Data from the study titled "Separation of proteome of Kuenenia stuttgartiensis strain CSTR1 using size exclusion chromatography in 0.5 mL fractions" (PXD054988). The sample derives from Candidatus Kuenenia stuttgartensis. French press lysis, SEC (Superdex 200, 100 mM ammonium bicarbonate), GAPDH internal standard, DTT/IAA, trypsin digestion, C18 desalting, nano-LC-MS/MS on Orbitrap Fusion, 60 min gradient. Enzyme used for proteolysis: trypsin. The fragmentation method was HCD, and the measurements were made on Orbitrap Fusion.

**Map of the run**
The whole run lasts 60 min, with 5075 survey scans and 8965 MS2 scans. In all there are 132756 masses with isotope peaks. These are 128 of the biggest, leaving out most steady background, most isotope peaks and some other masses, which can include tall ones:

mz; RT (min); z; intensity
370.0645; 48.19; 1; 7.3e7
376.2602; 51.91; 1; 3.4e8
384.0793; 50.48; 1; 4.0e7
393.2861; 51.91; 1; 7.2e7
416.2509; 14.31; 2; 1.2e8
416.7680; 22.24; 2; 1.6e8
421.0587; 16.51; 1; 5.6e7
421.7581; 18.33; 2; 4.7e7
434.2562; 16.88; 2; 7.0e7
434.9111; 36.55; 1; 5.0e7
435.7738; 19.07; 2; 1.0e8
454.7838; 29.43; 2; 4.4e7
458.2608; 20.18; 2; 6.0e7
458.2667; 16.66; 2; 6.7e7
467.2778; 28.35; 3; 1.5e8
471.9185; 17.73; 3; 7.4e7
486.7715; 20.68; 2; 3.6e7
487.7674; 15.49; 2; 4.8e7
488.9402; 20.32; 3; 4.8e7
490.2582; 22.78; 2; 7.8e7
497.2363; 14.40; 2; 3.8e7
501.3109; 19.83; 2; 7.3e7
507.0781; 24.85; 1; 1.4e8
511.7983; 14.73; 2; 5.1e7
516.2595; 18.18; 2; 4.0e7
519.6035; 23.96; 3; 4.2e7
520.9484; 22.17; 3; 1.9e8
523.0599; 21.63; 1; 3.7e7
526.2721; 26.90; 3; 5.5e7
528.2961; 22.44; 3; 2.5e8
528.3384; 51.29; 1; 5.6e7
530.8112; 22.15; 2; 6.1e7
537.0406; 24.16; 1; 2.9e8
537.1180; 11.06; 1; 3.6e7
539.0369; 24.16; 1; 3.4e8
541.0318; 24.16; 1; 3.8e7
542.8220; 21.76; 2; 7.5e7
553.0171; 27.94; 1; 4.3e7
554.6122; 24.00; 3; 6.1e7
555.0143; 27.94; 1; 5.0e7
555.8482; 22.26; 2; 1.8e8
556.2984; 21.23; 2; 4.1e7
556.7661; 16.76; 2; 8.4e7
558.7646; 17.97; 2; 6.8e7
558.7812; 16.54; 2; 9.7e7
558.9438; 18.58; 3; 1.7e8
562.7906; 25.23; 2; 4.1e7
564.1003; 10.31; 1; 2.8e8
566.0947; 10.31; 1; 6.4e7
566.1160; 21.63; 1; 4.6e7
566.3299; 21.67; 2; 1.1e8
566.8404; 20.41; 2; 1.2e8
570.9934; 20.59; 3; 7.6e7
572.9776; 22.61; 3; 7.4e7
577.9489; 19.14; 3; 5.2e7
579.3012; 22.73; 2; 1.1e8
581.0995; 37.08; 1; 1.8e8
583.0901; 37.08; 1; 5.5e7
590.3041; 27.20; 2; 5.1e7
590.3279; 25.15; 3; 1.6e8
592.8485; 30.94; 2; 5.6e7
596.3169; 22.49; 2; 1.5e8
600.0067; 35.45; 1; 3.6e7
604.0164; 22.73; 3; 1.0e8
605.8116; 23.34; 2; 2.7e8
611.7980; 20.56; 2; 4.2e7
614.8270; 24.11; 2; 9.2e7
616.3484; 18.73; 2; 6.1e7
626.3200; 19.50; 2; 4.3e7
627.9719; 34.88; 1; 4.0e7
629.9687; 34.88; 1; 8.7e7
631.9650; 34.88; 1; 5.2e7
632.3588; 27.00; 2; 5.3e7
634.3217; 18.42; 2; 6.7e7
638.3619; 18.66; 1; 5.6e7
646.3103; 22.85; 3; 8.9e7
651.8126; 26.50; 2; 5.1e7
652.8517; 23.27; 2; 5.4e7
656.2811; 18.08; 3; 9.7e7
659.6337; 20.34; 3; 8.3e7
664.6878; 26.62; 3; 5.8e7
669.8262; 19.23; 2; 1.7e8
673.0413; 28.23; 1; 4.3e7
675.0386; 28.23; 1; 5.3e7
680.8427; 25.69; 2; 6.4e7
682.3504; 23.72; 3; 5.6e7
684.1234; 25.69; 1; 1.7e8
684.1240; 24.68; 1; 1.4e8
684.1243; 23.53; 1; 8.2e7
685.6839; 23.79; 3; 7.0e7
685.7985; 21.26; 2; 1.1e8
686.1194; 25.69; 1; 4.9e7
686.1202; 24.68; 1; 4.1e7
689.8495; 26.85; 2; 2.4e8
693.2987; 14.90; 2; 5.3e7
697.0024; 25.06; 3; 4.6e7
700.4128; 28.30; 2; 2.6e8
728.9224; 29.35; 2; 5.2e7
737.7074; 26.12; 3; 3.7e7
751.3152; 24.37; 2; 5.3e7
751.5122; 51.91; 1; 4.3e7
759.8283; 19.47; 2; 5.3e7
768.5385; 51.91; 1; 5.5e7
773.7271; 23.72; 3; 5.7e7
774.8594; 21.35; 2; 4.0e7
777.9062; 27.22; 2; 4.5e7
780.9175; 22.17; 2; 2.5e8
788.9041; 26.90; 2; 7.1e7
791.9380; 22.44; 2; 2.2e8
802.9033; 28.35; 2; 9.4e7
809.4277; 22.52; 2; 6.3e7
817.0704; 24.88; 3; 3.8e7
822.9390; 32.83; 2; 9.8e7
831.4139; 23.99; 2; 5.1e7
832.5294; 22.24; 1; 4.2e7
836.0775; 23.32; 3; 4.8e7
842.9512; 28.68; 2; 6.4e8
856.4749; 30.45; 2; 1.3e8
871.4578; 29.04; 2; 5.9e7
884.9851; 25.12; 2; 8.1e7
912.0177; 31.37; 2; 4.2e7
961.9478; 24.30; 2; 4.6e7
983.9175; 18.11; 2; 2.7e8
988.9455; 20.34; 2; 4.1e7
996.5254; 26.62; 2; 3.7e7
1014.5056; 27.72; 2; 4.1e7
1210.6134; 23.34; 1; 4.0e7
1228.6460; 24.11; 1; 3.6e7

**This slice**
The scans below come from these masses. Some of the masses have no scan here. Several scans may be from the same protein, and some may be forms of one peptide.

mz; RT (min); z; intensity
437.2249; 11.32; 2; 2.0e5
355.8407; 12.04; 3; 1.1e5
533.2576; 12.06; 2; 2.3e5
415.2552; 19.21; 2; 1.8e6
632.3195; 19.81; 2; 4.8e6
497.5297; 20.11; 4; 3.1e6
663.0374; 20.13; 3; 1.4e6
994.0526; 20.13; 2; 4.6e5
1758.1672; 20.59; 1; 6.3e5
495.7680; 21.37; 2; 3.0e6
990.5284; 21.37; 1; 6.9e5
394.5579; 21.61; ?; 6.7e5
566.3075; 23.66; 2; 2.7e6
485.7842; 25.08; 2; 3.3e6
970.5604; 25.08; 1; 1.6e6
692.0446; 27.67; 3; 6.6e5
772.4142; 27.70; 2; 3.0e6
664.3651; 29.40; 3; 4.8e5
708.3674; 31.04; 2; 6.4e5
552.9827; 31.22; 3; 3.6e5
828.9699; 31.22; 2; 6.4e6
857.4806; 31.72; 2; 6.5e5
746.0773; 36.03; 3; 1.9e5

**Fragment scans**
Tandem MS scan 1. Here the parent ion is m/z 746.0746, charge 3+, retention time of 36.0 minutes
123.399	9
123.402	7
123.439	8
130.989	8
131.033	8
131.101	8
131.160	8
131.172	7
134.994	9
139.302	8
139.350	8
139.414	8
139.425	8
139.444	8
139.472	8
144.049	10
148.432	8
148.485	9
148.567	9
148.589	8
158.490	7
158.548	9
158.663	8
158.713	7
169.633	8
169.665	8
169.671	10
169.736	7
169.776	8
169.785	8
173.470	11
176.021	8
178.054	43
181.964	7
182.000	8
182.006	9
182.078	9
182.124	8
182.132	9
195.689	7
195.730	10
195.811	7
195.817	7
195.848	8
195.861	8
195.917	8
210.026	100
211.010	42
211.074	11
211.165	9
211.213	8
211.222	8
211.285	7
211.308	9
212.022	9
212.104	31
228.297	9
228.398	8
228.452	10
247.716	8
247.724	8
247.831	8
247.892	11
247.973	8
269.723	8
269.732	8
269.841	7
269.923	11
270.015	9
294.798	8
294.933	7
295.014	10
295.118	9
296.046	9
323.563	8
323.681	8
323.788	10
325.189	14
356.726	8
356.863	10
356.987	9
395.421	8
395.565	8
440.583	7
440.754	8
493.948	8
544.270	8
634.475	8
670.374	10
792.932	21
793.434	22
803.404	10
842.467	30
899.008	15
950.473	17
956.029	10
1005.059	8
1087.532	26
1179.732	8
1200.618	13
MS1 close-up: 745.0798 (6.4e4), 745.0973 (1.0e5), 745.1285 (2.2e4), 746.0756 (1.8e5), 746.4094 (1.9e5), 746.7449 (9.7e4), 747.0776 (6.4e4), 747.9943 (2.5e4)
Proposed sequence: LDPNIVSALLLHFNEINSAR (90%)
Peak annotations: y15^2 842.467, y9 1087.532, y14^2 iso1 793.434, y14^2 792.932, y8 950.473, y16^2 899.008, y10 1200.618, y7 803.404, y17^2 956.029, y9^2 544.270

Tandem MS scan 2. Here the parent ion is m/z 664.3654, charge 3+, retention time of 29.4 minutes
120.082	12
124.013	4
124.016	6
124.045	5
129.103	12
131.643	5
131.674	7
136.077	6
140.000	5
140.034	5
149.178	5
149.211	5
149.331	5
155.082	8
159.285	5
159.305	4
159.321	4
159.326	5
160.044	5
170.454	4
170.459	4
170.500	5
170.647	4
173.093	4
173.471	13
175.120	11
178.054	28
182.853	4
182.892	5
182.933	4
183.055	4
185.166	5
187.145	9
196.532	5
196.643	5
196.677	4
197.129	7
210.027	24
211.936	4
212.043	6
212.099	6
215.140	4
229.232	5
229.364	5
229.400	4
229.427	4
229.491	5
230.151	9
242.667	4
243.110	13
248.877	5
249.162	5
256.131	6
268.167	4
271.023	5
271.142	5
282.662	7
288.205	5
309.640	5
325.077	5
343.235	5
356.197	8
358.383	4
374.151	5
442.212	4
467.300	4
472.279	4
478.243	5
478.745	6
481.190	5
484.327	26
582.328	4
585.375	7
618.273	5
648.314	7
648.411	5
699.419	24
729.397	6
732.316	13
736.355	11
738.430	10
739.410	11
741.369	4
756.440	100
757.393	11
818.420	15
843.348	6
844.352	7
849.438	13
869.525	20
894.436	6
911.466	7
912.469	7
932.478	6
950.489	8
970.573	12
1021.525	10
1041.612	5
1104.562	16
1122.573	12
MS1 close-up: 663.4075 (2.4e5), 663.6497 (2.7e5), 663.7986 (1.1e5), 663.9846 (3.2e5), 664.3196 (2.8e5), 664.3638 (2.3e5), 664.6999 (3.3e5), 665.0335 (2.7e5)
Proposed sequence: TKIYDDITATIGNTPLVR (99%)
Peak annotations: y7 756.440, y4 484.327, y6 699.419, y8 869.525, b10-H2O 1104.562, b7 849.438, y9 970.573, b10 1122.573, y7-NH3 739.410, y1 175.120, b6 736.355, y7-H2O 738.430, b9 1021.525, b2 230.151, b8 950.489, y5 585.375, imm(Y) 136.077, b8-H2O 932.478, b3 343.235, y10 1041.612, y4^2 242.667, y4-NH3 467.300

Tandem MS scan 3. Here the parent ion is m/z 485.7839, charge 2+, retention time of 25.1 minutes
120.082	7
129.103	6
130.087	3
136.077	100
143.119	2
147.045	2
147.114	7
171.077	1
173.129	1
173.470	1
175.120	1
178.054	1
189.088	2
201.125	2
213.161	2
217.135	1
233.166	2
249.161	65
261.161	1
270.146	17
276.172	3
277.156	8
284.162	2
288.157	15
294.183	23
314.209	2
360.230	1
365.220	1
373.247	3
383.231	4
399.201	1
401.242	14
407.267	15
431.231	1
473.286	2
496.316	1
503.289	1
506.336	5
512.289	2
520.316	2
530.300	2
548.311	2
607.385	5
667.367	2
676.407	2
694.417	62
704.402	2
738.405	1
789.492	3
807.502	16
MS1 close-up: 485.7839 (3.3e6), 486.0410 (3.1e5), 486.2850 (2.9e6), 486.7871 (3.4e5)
Proposed sequence: YLSTVLFK (99%)
Peak annotations: imm(Y) 136.077, a2 249.161, y6 694.417, y2 294.183, int STV-H2O 270.146, y7 807.502, y3 407.267, int STV 288.157, int LSTV 401.242, b2 277.156, y1 147.114, imm(F) 120.082, y1-H2O 129.103, y5 607.385, y4 506.336, y2-H2O 276.172, y7-H2O 789.492, y1-NH3 130.087, y6-H2O 676.407, int LS 201.125, int VL 213.161, int TVL 314.209, int ST 189.088, int LF-CO 233.166, int LF 261.161, int LS-CO 173.129, int VLF 360.230, int ST-H2O 171.077

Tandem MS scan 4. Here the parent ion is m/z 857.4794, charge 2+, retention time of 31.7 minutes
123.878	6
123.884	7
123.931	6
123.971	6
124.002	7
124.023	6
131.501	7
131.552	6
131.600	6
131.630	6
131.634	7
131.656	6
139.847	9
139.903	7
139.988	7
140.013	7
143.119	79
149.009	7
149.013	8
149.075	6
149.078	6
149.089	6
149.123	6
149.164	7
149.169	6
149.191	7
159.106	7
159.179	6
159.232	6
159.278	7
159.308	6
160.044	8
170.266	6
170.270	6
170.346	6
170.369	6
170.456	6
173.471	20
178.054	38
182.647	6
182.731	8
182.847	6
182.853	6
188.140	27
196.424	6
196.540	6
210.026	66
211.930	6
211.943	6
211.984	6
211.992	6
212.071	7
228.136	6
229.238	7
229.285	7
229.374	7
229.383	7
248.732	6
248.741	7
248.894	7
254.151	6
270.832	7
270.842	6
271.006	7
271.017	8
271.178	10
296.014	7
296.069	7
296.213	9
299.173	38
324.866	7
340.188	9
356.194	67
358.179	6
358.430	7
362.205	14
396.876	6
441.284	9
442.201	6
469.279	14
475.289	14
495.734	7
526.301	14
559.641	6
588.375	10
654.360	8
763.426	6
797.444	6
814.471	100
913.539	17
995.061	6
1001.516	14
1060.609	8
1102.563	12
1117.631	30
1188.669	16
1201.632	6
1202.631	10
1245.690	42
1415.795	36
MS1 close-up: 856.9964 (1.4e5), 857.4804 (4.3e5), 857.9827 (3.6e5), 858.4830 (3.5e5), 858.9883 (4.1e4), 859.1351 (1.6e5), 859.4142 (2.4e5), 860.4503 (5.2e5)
Proposed sequence: (cam)-IQGLGAGFVPEILNTK (75%)
Peak annotations: y7 814.471, a1 143.119, b3 356.194, y12 1245.690, b2 299.173, y14 1415.795, y10 1117.631, y8 913.539, y11 1188.669, b5 526.301, y4 475.289, y3 362.205, b4 469.279, a2 271.178, y5 588.375, a4 441.284, int PEI 340.188, b7 654.360, y9 1060.609, y15-H2O^2 763.426, int LN 228.136, y7-NH3 797.444

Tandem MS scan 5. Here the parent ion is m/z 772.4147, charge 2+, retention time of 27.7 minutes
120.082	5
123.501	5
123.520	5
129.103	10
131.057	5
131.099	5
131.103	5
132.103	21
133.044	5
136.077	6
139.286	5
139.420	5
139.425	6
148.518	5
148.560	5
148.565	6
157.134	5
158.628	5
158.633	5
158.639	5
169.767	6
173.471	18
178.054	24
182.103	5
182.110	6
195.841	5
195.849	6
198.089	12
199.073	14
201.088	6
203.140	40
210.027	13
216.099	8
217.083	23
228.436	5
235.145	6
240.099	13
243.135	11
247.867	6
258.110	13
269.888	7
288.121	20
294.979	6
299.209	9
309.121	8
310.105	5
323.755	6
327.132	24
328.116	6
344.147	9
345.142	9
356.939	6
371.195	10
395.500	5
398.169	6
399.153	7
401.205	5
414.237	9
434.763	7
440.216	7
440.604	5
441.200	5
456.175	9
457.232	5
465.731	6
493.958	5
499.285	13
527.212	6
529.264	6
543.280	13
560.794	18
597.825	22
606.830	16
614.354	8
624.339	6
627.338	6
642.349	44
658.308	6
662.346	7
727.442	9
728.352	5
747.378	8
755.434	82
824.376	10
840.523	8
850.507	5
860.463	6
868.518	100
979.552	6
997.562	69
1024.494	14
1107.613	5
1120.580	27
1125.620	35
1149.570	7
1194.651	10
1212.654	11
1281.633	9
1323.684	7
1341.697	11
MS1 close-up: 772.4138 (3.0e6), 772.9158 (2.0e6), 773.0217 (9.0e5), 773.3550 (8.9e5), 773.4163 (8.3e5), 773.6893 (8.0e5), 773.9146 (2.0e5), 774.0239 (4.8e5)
Proposed sequence: KAVDEVLLEQSEAL (99%)
Peak annotations: b8 868.518, b7 755.434, b9 997.562, b6 642.349, y2 203.140, b10 1125.620, int EQS-H2O 327.132, int SE 217.083, b11-H2O^2 597.825, y1 132.103, int SEA 288.121, b11^2 606.830, int SE-H2O 199.073, b5 543.280, int EQ 258.110, b9^2 499.285, int EQ-H2O 240.099, int QS-H2O 198.089, b12 1341.697, int LE 243.135, b11 1212.654, int LEQ 371.195, b11-H2O 1194.651, int EQS 345.142, b3 299.209, a7 727.442, int VDE 344.147, b4 414.237, int QS 216.099, a8 840.523, a6 614.354, b12-H2O^2 662.346, b8^2 434.763, b12-H2O 1323.684, int EA 201.088, b9-H2O 979.552, y5-H2O 529.264, b6-H2O 624.339, y6-H2O 658.308, int DEVL 457.232, b8-H2O 850.507, y4-H2O 401.205, b10-H2O 1107.613

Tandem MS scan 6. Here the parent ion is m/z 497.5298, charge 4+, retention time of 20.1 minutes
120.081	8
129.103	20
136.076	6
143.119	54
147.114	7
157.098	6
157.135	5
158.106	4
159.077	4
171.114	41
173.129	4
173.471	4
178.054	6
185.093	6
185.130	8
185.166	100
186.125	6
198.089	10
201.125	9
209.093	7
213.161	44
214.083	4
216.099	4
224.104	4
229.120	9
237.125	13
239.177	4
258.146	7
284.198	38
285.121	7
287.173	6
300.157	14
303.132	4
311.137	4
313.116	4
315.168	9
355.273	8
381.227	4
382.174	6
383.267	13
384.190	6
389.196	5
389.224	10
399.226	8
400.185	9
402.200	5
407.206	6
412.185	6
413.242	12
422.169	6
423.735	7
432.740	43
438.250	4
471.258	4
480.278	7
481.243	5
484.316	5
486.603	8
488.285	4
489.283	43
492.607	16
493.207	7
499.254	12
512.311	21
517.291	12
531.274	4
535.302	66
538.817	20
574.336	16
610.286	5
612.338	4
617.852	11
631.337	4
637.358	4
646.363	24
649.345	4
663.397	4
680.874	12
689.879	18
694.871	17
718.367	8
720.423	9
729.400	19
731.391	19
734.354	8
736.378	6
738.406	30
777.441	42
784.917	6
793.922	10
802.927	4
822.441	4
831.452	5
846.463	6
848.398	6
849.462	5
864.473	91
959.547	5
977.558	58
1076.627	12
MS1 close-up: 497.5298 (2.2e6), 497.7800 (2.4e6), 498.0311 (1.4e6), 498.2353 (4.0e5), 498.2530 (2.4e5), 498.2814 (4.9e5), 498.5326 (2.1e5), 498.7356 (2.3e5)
Proposed sequence: VIAVEPSGSAVLSGGKPGPHK (99%)
Peak annotations: a2 185.166, y9 864.473, y5 535.302, y10 977.558, int AV-CO 143.119, b2 213.161, y9^2 432.740, y10^2 489.283, y8 777.441, int AV 171.114, b3 284.198, y16^2 738.406, y14^2 646.363, b5 512.311, y1-H2O 129.103, y11^2 538.817, y16-H2O^2 729.400, y15^2 689.879, y12^2 574.336, y16^3 492.607, int AVE 300.157, b4 383.267, y15-H2O^2 680.874, int IAVE 413.242, int PSGSAV 499.254, y11 1076.627, y13^2 617.852, y17-H2O^2 793.922, y8^2 389.224, int GSA-H2O 198.089, int LS 201.125, int GSAV 315.168, int VE 229.120, y7 720.423, int PSGSA 400.185, int IA 185.130, a4 355.273, y1 147.114, y9-H2O^2 423.735, y10-H2O^2 480.278, int SAV 258.146, int GK 186.125, y9-H2O 846.463, int PS 185.093, int PS-CO 157.098, y10-H2O 959.547, int PGPH 389.196, int IA-CO 157.135, a5 484.316, int LS-CO 173.129, y3 381.227, int SGSA 303.132, y6 663.397, int GSA 216.099, y4 438.250, y17^2 802.927, int SA 159.077, y14-H2O^2 637.358, b9-H2O 822.441

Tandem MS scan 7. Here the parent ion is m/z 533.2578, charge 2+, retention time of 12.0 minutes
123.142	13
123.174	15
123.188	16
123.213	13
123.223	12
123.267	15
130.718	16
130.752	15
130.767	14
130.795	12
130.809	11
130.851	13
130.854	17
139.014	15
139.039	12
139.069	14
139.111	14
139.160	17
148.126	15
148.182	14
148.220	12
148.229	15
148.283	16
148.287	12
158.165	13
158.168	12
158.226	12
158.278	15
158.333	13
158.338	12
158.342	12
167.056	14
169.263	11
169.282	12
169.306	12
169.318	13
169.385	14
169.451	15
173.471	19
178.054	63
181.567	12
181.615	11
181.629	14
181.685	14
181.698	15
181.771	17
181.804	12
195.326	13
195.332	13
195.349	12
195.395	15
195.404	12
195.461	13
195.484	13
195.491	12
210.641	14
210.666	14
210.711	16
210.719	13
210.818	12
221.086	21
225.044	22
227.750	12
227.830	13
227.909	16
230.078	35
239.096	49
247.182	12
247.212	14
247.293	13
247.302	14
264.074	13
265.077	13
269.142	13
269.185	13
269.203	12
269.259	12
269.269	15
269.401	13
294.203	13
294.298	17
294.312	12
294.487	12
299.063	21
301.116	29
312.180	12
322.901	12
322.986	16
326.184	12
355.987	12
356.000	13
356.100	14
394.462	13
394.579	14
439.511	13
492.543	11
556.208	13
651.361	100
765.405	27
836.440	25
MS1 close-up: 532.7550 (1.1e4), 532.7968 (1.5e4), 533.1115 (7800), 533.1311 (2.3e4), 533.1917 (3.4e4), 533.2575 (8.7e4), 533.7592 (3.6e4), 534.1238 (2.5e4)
Proposed sequence: NDANPEIHR (95%)
Peak annotations: y5 651.361, b2 230.078, b3 301.116, y6 765.405, y7 836.440, y4-NH3^2 269.142, y5^2 326.184, y2 312.180

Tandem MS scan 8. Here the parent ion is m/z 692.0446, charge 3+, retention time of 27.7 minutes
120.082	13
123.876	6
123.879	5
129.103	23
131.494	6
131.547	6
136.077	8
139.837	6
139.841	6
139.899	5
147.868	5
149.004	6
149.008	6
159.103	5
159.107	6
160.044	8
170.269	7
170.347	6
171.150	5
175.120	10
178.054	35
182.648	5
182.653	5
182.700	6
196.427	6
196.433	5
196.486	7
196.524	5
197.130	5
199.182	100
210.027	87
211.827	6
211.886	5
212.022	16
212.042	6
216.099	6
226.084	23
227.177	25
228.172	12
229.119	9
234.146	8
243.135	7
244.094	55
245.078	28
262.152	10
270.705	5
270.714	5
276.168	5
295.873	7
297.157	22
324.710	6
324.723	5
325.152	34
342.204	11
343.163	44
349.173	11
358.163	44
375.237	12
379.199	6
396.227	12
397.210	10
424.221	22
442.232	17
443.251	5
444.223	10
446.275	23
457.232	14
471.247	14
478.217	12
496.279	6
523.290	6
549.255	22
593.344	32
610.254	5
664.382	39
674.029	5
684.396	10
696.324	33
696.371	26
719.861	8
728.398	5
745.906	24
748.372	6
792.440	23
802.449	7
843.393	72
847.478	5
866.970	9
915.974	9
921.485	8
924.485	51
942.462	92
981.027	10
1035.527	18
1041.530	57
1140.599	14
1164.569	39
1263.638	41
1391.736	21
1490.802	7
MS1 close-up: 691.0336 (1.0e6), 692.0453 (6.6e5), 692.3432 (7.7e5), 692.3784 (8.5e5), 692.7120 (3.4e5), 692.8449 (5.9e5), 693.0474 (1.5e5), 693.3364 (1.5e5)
Proposed sequence: IIDEIVKVENEQAFALSR (99%)
Peak annotations: a2 199.182, y16^2 924.485, int VEN 343.163, int IDE 358.163, y11 1263.638, y10 1164.569, y6 664.382, int VEN-H2O 325.152, y5 593.344, y12^2 696.371, b2 227.177, y13^2 745.906, y7 792.440, y4 446.275, y12 1391.736, y9 1035.527, b4 471.247, int DEIV 457.232, imm(F) 120.082, y3 375.237, b3 342.204, y1 175.120, y17^2 981.027, y2 262.152, y15^2 866.970, y16-NH3^2 915.974, y8 921.485, y14^2 802.449, y13 1490.802, a4 443.251

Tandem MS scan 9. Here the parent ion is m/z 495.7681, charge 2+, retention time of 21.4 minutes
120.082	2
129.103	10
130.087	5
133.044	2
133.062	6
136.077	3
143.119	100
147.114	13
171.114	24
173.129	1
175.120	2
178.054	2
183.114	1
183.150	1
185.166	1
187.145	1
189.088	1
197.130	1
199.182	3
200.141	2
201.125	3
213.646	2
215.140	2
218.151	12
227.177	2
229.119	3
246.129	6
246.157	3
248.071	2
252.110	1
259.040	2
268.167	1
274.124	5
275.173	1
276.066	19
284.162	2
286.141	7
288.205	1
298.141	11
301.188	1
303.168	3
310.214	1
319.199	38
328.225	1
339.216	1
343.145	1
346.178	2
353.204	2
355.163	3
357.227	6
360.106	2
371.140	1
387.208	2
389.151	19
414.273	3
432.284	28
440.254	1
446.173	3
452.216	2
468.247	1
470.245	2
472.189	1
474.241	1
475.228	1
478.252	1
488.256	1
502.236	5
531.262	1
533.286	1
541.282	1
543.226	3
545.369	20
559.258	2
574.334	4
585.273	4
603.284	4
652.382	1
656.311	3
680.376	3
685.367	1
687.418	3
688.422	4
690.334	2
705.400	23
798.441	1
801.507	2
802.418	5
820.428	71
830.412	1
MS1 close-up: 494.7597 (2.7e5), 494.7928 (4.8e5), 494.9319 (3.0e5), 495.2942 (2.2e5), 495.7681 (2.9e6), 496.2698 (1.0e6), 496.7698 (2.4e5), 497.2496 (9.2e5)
Proposed sequence: GLDC(cam)IITAK (99%)
Peak annotations: a2 143.119, y7 820.428, y3 319.199, y4 432.284, b2 171.114, y6 705.400, y5 545.369, int LDC(cam) 389.151, int DC(cam) 276.066, y1 147.114, y2 218.151, y1-H2O 129.103, b3 286.141, int C(cam)I-CO 246.129, int LDC(cam)I 502.236, int C(cam)I 274.124, y1-NH3 130.087, y7-H2O 802.418, y2-NH3 201.125, int II-CO 199.182, int LD 229.119, y4-H2O 414.273, b4 446.173, int DC(cam)-CO 248.071, y2-H2O 200.141, int C(cam)II 387.208, imm(C(cam)) 133.044, int IT 215.140, b5 559.258, y6^2 353.204, int II 227.177, y3-H2O 301.188, int IIT 328.225, int C(cam)IIT 488.256, int IT-H2O 197.130, a5 531.262, int IT-CO 187.145, int IIT-H2O 310.214

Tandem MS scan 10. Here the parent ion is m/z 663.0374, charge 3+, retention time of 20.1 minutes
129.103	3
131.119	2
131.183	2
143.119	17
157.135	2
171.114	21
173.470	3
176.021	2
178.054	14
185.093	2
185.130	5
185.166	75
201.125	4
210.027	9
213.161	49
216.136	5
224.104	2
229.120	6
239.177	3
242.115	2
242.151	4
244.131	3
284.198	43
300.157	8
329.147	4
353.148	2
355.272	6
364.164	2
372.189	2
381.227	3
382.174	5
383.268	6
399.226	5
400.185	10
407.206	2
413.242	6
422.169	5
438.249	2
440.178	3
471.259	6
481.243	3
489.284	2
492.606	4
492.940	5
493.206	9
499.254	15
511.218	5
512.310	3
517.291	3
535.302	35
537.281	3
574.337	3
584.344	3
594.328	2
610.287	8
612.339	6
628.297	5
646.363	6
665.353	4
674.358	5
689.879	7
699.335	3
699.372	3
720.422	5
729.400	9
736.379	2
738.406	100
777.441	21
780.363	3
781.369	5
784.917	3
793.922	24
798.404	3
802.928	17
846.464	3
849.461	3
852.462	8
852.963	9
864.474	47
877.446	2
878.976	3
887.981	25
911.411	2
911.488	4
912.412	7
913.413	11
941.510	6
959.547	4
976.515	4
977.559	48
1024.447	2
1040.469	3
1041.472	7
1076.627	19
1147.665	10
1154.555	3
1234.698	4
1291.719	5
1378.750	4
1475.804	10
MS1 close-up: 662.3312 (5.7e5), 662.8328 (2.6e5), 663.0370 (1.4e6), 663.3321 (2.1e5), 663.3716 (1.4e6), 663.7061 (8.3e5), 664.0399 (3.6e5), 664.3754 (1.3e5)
The same neutral mass as scan 6, at another charge and at about the same time. Shared peaks include that scan's y10, y10^2, y11, y12^2, y14^2, y15^2, y16^2 and y17^2.
Proposed sequence: VIAVEPSGSAVLSGGKPGPHK (99%)
Peak annotations: y16^2 738.406, a2 185.166, b2 213.161, y10 977.559, y9 864.474, b3 284.198, y5 535.302, y19^2 887.981, y17-H2O^2 793.922, int AV 171.114, y8 777.441, y11 1076.627, y17^2 802.928, int AV-CO 143.119, int PSGSAV 499.254, y12 1147.665, y16 1475.804, int PSGSA 400.185, y16-H2O^2 729.400, int AVE 300.157, y15^2 689.879, a4 355.272, y14^2 646.363, b4 383.268, int IAVE 413.242, int VE 229.120, y14 1291.719, y7 720.422, int IA 185.130, y13 1234.698, int PSGS 329.147, y15 1378.750, int LS 201.125, b10 911.488, y10-H2O 959.547, y19-H2O^2 878.976, y1-H2O 129.103, y9-H2O 846.464, y3 381.227, y12^2 574.337, b5 512.310, int IA-CO 157.135, y4 438.249, int PS 185.093, int PSG 242.115, y10^2 489.284, int PSG-H2O 224.104

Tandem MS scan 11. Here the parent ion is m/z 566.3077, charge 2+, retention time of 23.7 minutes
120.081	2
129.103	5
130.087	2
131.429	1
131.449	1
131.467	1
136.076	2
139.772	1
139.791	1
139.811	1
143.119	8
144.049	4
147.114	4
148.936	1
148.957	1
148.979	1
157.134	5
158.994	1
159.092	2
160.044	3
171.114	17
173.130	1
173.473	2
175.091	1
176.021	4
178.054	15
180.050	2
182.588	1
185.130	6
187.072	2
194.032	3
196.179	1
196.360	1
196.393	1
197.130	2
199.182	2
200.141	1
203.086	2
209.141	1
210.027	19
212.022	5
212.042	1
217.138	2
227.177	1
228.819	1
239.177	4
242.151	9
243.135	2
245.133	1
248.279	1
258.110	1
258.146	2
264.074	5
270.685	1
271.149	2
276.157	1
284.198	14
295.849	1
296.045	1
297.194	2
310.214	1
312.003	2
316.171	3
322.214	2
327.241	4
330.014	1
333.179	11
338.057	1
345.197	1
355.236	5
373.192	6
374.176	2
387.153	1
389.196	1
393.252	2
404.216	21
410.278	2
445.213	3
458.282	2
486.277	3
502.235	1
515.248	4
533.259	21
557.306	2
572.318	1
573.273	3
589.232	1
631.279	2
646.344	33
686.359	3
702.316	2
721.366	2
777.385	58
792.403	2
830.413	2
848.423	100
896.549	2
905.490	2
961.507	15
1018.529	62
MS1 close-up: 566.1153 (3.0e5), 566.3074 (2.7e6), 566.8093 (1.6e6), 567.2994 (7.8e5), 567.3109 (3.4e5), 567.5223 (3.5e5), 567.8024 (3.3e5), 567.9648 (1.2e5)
Proposed sequence: IGIAMIEAGEK (99%)
Peak annotations: y8 848.423, y10 1018.529, y7 777.385, y6 646.344, y5 533.259, y4 404.216, b2 171.114, y9 961.507, b3 284.198, y3 333.179, int GIA 242.151, a2 143.119, int IA 185.130, int GIAM 373.192, b4 355.236, int IA-CO 157.134, y1-H2O 129.103, y5-H2O 515.248, y1 147.114, a4 327.241, int IAM 316.171, b5 486.277, int AMIE 445.213, a5 458.282, p-H2O^2 557.306, int AM 203.086, int IE 243.135, y1-NH3 130.087, int GE 187.072, y8-H2O 830.413, int MI-CO 217.138, y2-H2O 258.146, int MIE 374.176, int EAGE 387.153, int MI 245.133, y2 276.157, int EAG 258.110, int AM-CO 175.091, y7^2 389.196

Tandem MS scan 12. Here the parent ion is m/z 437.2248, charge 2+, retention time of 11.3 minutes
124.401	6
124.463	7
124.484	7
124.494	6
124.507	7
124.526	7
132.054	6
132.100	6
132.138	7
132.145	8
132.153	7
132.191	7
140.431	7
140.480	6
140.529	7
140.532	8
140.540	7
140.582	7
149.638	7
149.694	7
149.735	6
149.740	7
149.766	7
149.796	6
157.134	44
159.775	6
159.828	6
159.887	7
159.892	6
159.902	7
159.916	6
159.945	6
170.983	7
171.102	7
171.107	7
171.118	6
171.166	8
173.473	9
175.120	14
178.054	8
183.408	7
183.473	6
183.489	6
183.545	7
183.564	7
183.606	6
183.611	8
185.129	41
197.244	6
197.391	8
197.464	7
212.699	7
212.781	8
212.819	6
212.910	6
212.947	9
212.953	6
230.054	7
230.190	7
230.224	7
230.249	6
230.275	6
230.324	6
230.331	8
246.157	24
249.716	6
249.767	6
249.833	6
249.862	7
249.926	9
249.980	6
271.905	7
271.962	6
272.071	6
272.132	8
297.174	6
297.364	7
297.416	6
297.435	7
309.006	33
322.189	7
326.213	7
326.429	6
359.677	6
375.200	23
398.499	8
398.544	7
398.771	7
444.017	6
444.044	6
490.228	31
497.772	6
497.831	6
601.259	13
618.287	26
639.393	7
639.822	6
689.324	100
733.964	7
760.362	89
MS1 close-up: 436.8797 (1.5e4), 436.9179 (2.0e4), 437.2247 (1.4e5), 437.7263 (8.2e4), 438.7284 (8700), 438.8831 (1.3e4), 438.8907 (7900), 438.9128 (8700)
Proposed sequence: IAAQDEAR (99%)
Peak annotations: y6 689.324, y7 760.362, a2 157.134, b2 185.129, y4 490.228, y5 618.287, y2 246.157, y3 375.200, y1 175.120, y5-NH3 601.259

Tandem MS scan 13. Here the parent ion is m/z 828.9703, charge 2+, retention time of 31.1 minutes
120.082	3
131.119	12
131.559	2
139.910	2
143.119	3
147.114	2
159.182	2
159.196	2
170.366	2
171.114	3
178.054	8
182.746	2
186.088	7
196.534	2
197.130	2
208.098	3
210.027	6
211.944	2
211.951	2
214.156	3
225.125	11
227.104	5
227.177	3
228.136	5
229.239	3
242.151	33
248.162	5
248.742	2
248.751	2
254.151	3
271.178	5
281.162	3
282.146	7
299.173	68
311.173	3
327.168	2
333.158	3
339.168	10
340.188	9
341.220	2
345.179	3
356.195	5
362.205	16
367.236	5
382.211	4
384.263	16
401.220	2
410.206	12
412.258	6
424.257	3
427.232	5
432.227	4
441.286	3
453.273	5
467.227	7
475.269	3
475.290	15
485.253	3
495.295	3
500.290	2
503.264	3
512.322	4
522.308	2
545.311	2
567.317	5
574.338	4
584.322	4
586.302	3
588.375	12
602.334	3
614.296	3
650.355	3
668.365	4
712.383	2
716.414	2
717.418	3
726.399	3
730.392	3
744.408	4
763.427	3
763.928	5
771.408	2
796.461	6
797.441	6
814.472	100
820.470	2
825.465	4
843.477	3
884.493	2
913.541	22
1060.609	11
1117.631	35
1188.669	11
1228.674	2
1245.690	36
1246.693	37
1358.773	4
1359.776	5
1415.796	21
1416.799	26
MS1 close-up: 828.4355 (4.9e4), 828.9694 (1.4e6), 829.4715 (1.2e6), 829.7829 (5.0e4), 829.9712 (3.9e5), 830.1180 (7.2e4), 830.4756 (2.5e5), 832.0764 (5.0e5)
Proposed sequence: IQGLGAGFVPEILNTK (99%)
Peak annotations: y7 814.472, b3 299.173, y12 iso1 1246.693, y12 1245.690, y10 1117.631, b2 242.151, y14 iso1 1416.799, y8 913.541, y14 1415.796, a4 384.263, y3 362.205, y4 475.290, y5 588.375, y11 1188.669, y9 1060.609, b2-NH3 225.125, int PEI 340.188, b3-NH3 282.146, int QG 186.088, b4 412.258, y7-NH3 797.441, y7-H2O 796.461, int PE 227.104, int PEIL 453.273, y2 248.162, int QGLG 356.195, int LN 228.136, y15-H2O^2 iso1 763.928, a3 271.178, y13 iso1 1359.776, int PEILN 567.317, y13 1358.773, int PEILNT 668.365, b9-H2O 825.465, b8 744.408, a2 214.156, y15-H2O^2 763.427, int GAGF 333.158, int IL 227.177, y3-NH3 345.179, b9 843.477, y6 717.418, b3-H2O 281.162, int GL 171.114, b8-H2O 726.399, int GL-CO 143.119, imm(F) 120.082, int GFVP 401.220, a8 716.414, y1 147.114, int ILN 341.220, b6-H2O 522.308, y12-NH3 1228.674, int VP 197.130

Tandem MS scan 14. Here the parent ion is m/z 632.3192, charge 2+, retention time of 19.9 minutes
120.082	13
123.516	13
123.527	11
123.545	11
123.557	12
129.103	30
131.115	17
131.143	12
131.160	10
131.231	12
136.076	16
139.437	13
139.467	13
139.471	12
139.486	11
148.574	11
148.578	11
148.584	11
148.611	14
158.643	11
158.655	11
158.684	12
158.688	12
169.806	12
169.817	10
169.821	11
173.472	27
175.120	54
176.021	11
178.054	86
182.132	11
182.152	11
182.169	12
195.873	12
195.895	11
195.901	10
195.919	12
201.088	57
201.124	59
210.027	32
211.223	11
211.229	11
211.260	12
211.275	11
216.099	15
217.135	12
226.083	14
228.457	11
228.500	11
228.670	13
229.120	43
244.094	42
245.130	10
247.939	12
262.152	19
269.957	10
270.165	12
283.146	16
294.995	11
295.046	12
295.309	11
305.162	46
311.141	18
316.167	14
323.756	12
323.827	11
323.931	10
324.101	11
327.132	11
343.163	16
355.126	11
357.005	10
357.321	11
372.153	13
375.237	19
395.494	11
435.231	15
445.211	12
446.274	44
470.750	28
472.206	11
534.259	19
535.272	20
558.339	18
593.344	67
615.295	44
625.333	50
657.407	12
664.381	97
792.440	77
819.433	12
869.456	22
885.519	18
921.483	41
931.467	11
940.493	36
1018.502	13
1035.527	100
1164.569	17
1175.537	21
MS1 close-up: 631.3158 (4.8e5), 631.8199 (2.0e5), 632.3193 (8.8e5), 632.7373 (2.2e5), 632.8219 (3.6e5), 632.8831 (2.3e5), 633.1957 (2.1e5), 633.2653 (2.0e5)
Compared with scan 8, this peptide measures about 810.49 Da lighter. The peaks in common include that scan's y3, y4, y5, y6, y7, y8, y9 and y10.
Proposed sequence: VENEQAFALSR (99%)
Peak annotations: y9 1035.527, y6 664.381, y7 792.440, y5 593.344, a2 201.124, y1 175.120, y4 446.274, b2 229.120, y8 921.483, y3 375.237, y2 262.152, y10 1164.569, b3 343.163, y9-NH3 1018.502, imm(F) 120.082, int NEQ 372.153, b4 472.206

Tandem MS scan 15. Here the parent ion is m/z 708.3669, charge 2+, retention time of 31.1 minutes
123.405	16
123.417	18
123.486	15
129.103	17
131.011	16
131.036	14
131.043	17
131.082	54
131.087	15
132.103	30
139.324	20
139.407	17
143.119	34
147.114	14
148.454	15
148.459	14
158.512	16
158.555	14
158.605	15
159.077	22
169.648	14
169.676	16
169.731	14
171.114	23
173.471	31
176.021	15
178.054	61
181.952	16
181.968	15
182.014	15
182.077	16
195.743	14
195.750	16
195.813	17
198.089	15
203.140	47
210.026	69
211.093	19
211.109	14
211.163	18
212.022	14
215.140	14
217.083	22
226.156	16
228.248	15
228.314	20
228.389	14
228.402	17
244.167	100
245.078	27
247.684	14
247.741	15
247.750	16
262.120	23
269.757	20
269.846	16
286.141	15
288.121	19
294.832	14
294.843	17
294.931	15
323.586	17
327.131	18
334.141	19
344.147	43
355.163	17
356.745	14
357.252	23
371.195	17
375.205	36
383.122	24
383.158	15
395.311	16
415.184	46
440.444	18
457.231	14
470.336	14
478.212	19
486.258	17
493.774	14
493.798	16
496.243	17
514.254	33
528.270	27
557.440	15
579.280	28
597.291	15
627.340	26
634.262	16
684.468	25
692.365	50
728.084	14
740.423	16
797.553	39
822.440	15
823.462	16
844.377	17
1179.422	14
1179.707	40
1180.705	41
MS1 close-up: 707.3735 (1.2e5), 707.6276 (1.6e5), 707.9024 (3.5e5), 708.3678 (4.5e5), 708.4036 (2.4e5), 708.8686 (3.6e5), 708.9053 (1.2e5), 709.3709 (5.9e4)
Compared with scan 5, this peptide measures about 128.10 Da lighter. Recurring here: that scan's y1 and y2. Shifted by that mass: scan 5's b3 to 171.114 (b2 here), b4 to 286.141 (b3 here), b5 to 415.184 (b4 here), b6 to 514.254 (b5 here), b7 to 627.340 (b6 here).
Proposed sequence: AVDEVLLEQSEAL (90%)
Peak annotations: y2 203.140, b4 415.184, a2 143.119, b5 514.254, y1 132.103, b6 627.340, b2 171.114, a5 486.258, b5-H2O 496.243, b7 740.423, b3 286.141

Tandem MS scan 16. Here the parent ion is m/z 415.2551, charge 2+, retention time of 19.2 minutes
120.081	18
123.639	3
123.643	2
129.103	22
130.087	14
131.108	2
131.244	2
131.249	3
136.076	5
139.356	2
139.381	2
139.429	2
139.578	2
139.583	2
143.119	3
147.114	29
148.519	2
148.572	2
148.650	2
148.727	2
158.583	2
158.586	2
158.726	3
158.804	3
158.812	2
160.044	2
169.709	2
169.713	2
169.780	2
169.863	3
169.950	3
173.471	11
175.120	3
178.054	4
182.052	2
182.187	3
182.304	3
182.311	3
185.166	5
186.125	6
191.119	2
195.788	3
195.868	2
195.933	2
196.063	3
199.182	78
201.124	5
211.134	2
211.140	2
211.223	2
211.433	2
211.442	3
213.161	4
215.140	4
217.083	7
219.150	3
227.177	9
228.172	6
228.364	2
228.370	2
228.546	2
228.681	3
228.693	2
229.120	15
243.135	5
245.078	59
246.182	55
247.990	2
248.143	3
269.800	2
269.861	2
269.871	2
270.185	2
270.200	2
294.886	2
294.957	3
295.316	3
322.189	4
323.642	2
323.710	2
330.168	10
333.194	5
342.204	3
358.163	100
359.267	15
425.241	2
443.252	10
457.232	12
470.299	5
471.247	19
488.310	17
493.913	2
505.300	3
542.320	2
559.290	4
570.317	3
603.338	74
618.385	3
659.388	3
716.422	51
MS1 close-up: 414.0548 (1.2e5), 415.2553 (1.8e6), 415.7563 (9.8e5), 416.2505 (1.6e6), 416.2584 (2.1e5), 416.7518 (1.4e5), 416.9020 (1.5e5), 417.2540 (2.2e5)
Relative to scan 8, this peptide measures about 1244.62 Da lighter. Recurring here: that scan's b2, b3 and b4. Moved by the same mass: that scan's y13 to 246.182 (y2 here).
Proposed sequence: IIDEIVK (65%); or LLDELVK (30%)
The I/L forms fit the peaks equally well.
Peak annotations, assuming the first: int IDE 358.163, a2 199.182, y5 603.338, int DE 245.078, y2 246.182, y6 716.422, y1 147.114, y1-H2O 129.103, b4 471.247, y4 488.310, y3 359.267, int ID 229.120, y1-NH3 130.087, int DEIV 457.232, a4 443.252, b2 227.177, int DE-CO 217.083, y2-H2O 228.172, int IV-CO 185.166, int EI 243.135, y4-H2O 470.299, int ID-CO 201.124, int IV 213.161, int EI-CO 215.140, b3 342.204

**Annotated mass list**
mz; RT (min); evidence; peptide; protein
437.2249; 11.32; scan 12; IAAQDEAR; HD-GYP domain-containing protein (Q1PXM8)
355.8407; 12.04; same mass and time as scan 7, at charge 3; NDANPEIHR; cysK
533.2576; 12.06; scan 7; NDANPEIHR; cysK
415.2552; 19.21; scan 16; IIDEIVK (I or L uncertain); cysK
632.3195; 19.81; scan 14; VENEQAFALSR; cysK
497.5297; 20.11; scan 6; VIAVEPSGSAVLSGGKPGPHK; cysK
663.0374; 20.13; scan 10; VIAVEPSGSAVLSGGKPGPHK; cysK
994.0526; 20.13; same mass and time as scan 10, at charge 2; VIAVEPSGSAVLSGGKPGPHK; cysK
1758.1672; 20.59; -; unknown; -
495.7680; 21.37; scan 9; GLDC(cam)IITAK; cysK
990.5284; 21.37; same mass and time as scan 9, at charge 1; GLDC(cam)IITAK; cysK
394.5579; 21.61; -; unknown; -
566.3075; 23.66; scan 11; IGIAMIEAGEK; cysK
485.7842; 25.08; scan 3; YLSTVLFK; cysK
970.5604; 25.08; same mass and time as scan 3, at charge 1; YLSTVLFK; cysK
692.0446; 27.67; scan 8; IIDEIVKVENEQAFALSR; cysK
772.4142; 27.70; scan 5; KAVDEVLLEQSEAL; DUF4325 domain-containing protein (Q1PZ54)
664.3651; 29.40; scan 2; TKIYDDITATIGNTPLVR; cysK
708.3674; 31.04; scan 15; AVDEVLLEQSEAL; DUF4325 domain-containing protein (Q1PZ54)
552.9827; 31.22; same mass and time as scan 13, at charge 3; IQGLGAGFVPEILNTK; cysK
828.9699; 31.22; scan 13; IQGLGAGFVPEILNTK; cysK
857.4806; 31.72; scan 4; (cam)-IQGLGAGFVPEILNTK (uncertain); cysK, if the peptide is right
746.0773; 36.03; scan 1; LDPNIVSALLLHFNEINSAR; HD-GYP domain-containing protein (Q1PXM8)

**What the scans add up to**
- Scans 1 and 12: 2 peptides of HD-GYP domain-containing protein (KsCSTR_41550, Q1PXM8, Kuenenia stuttgartiensis). These scans cover residues 383-410 of its 424 residues.
- Scans 2, 3, 6, 7, 8, 9, 10, 11, 13, 14 and 16: 10 peptides of cysteine synthase (cysK, Q1Q2R6, Kuenenia stuttgartiensis). These scans cover residues 2-19, 26-34, 48-58, 148-156, 200-254 and 300-307 of its 309 residues. Scan 4 may belong here too.
- Scans 5 and 15: 2 peptides of DUF4325 domain-containing protein (KsCSTR_08970, Q1PZ54, Kuenenia stuttgartiensis). These scans cover residues 102-115 of its 115 residues.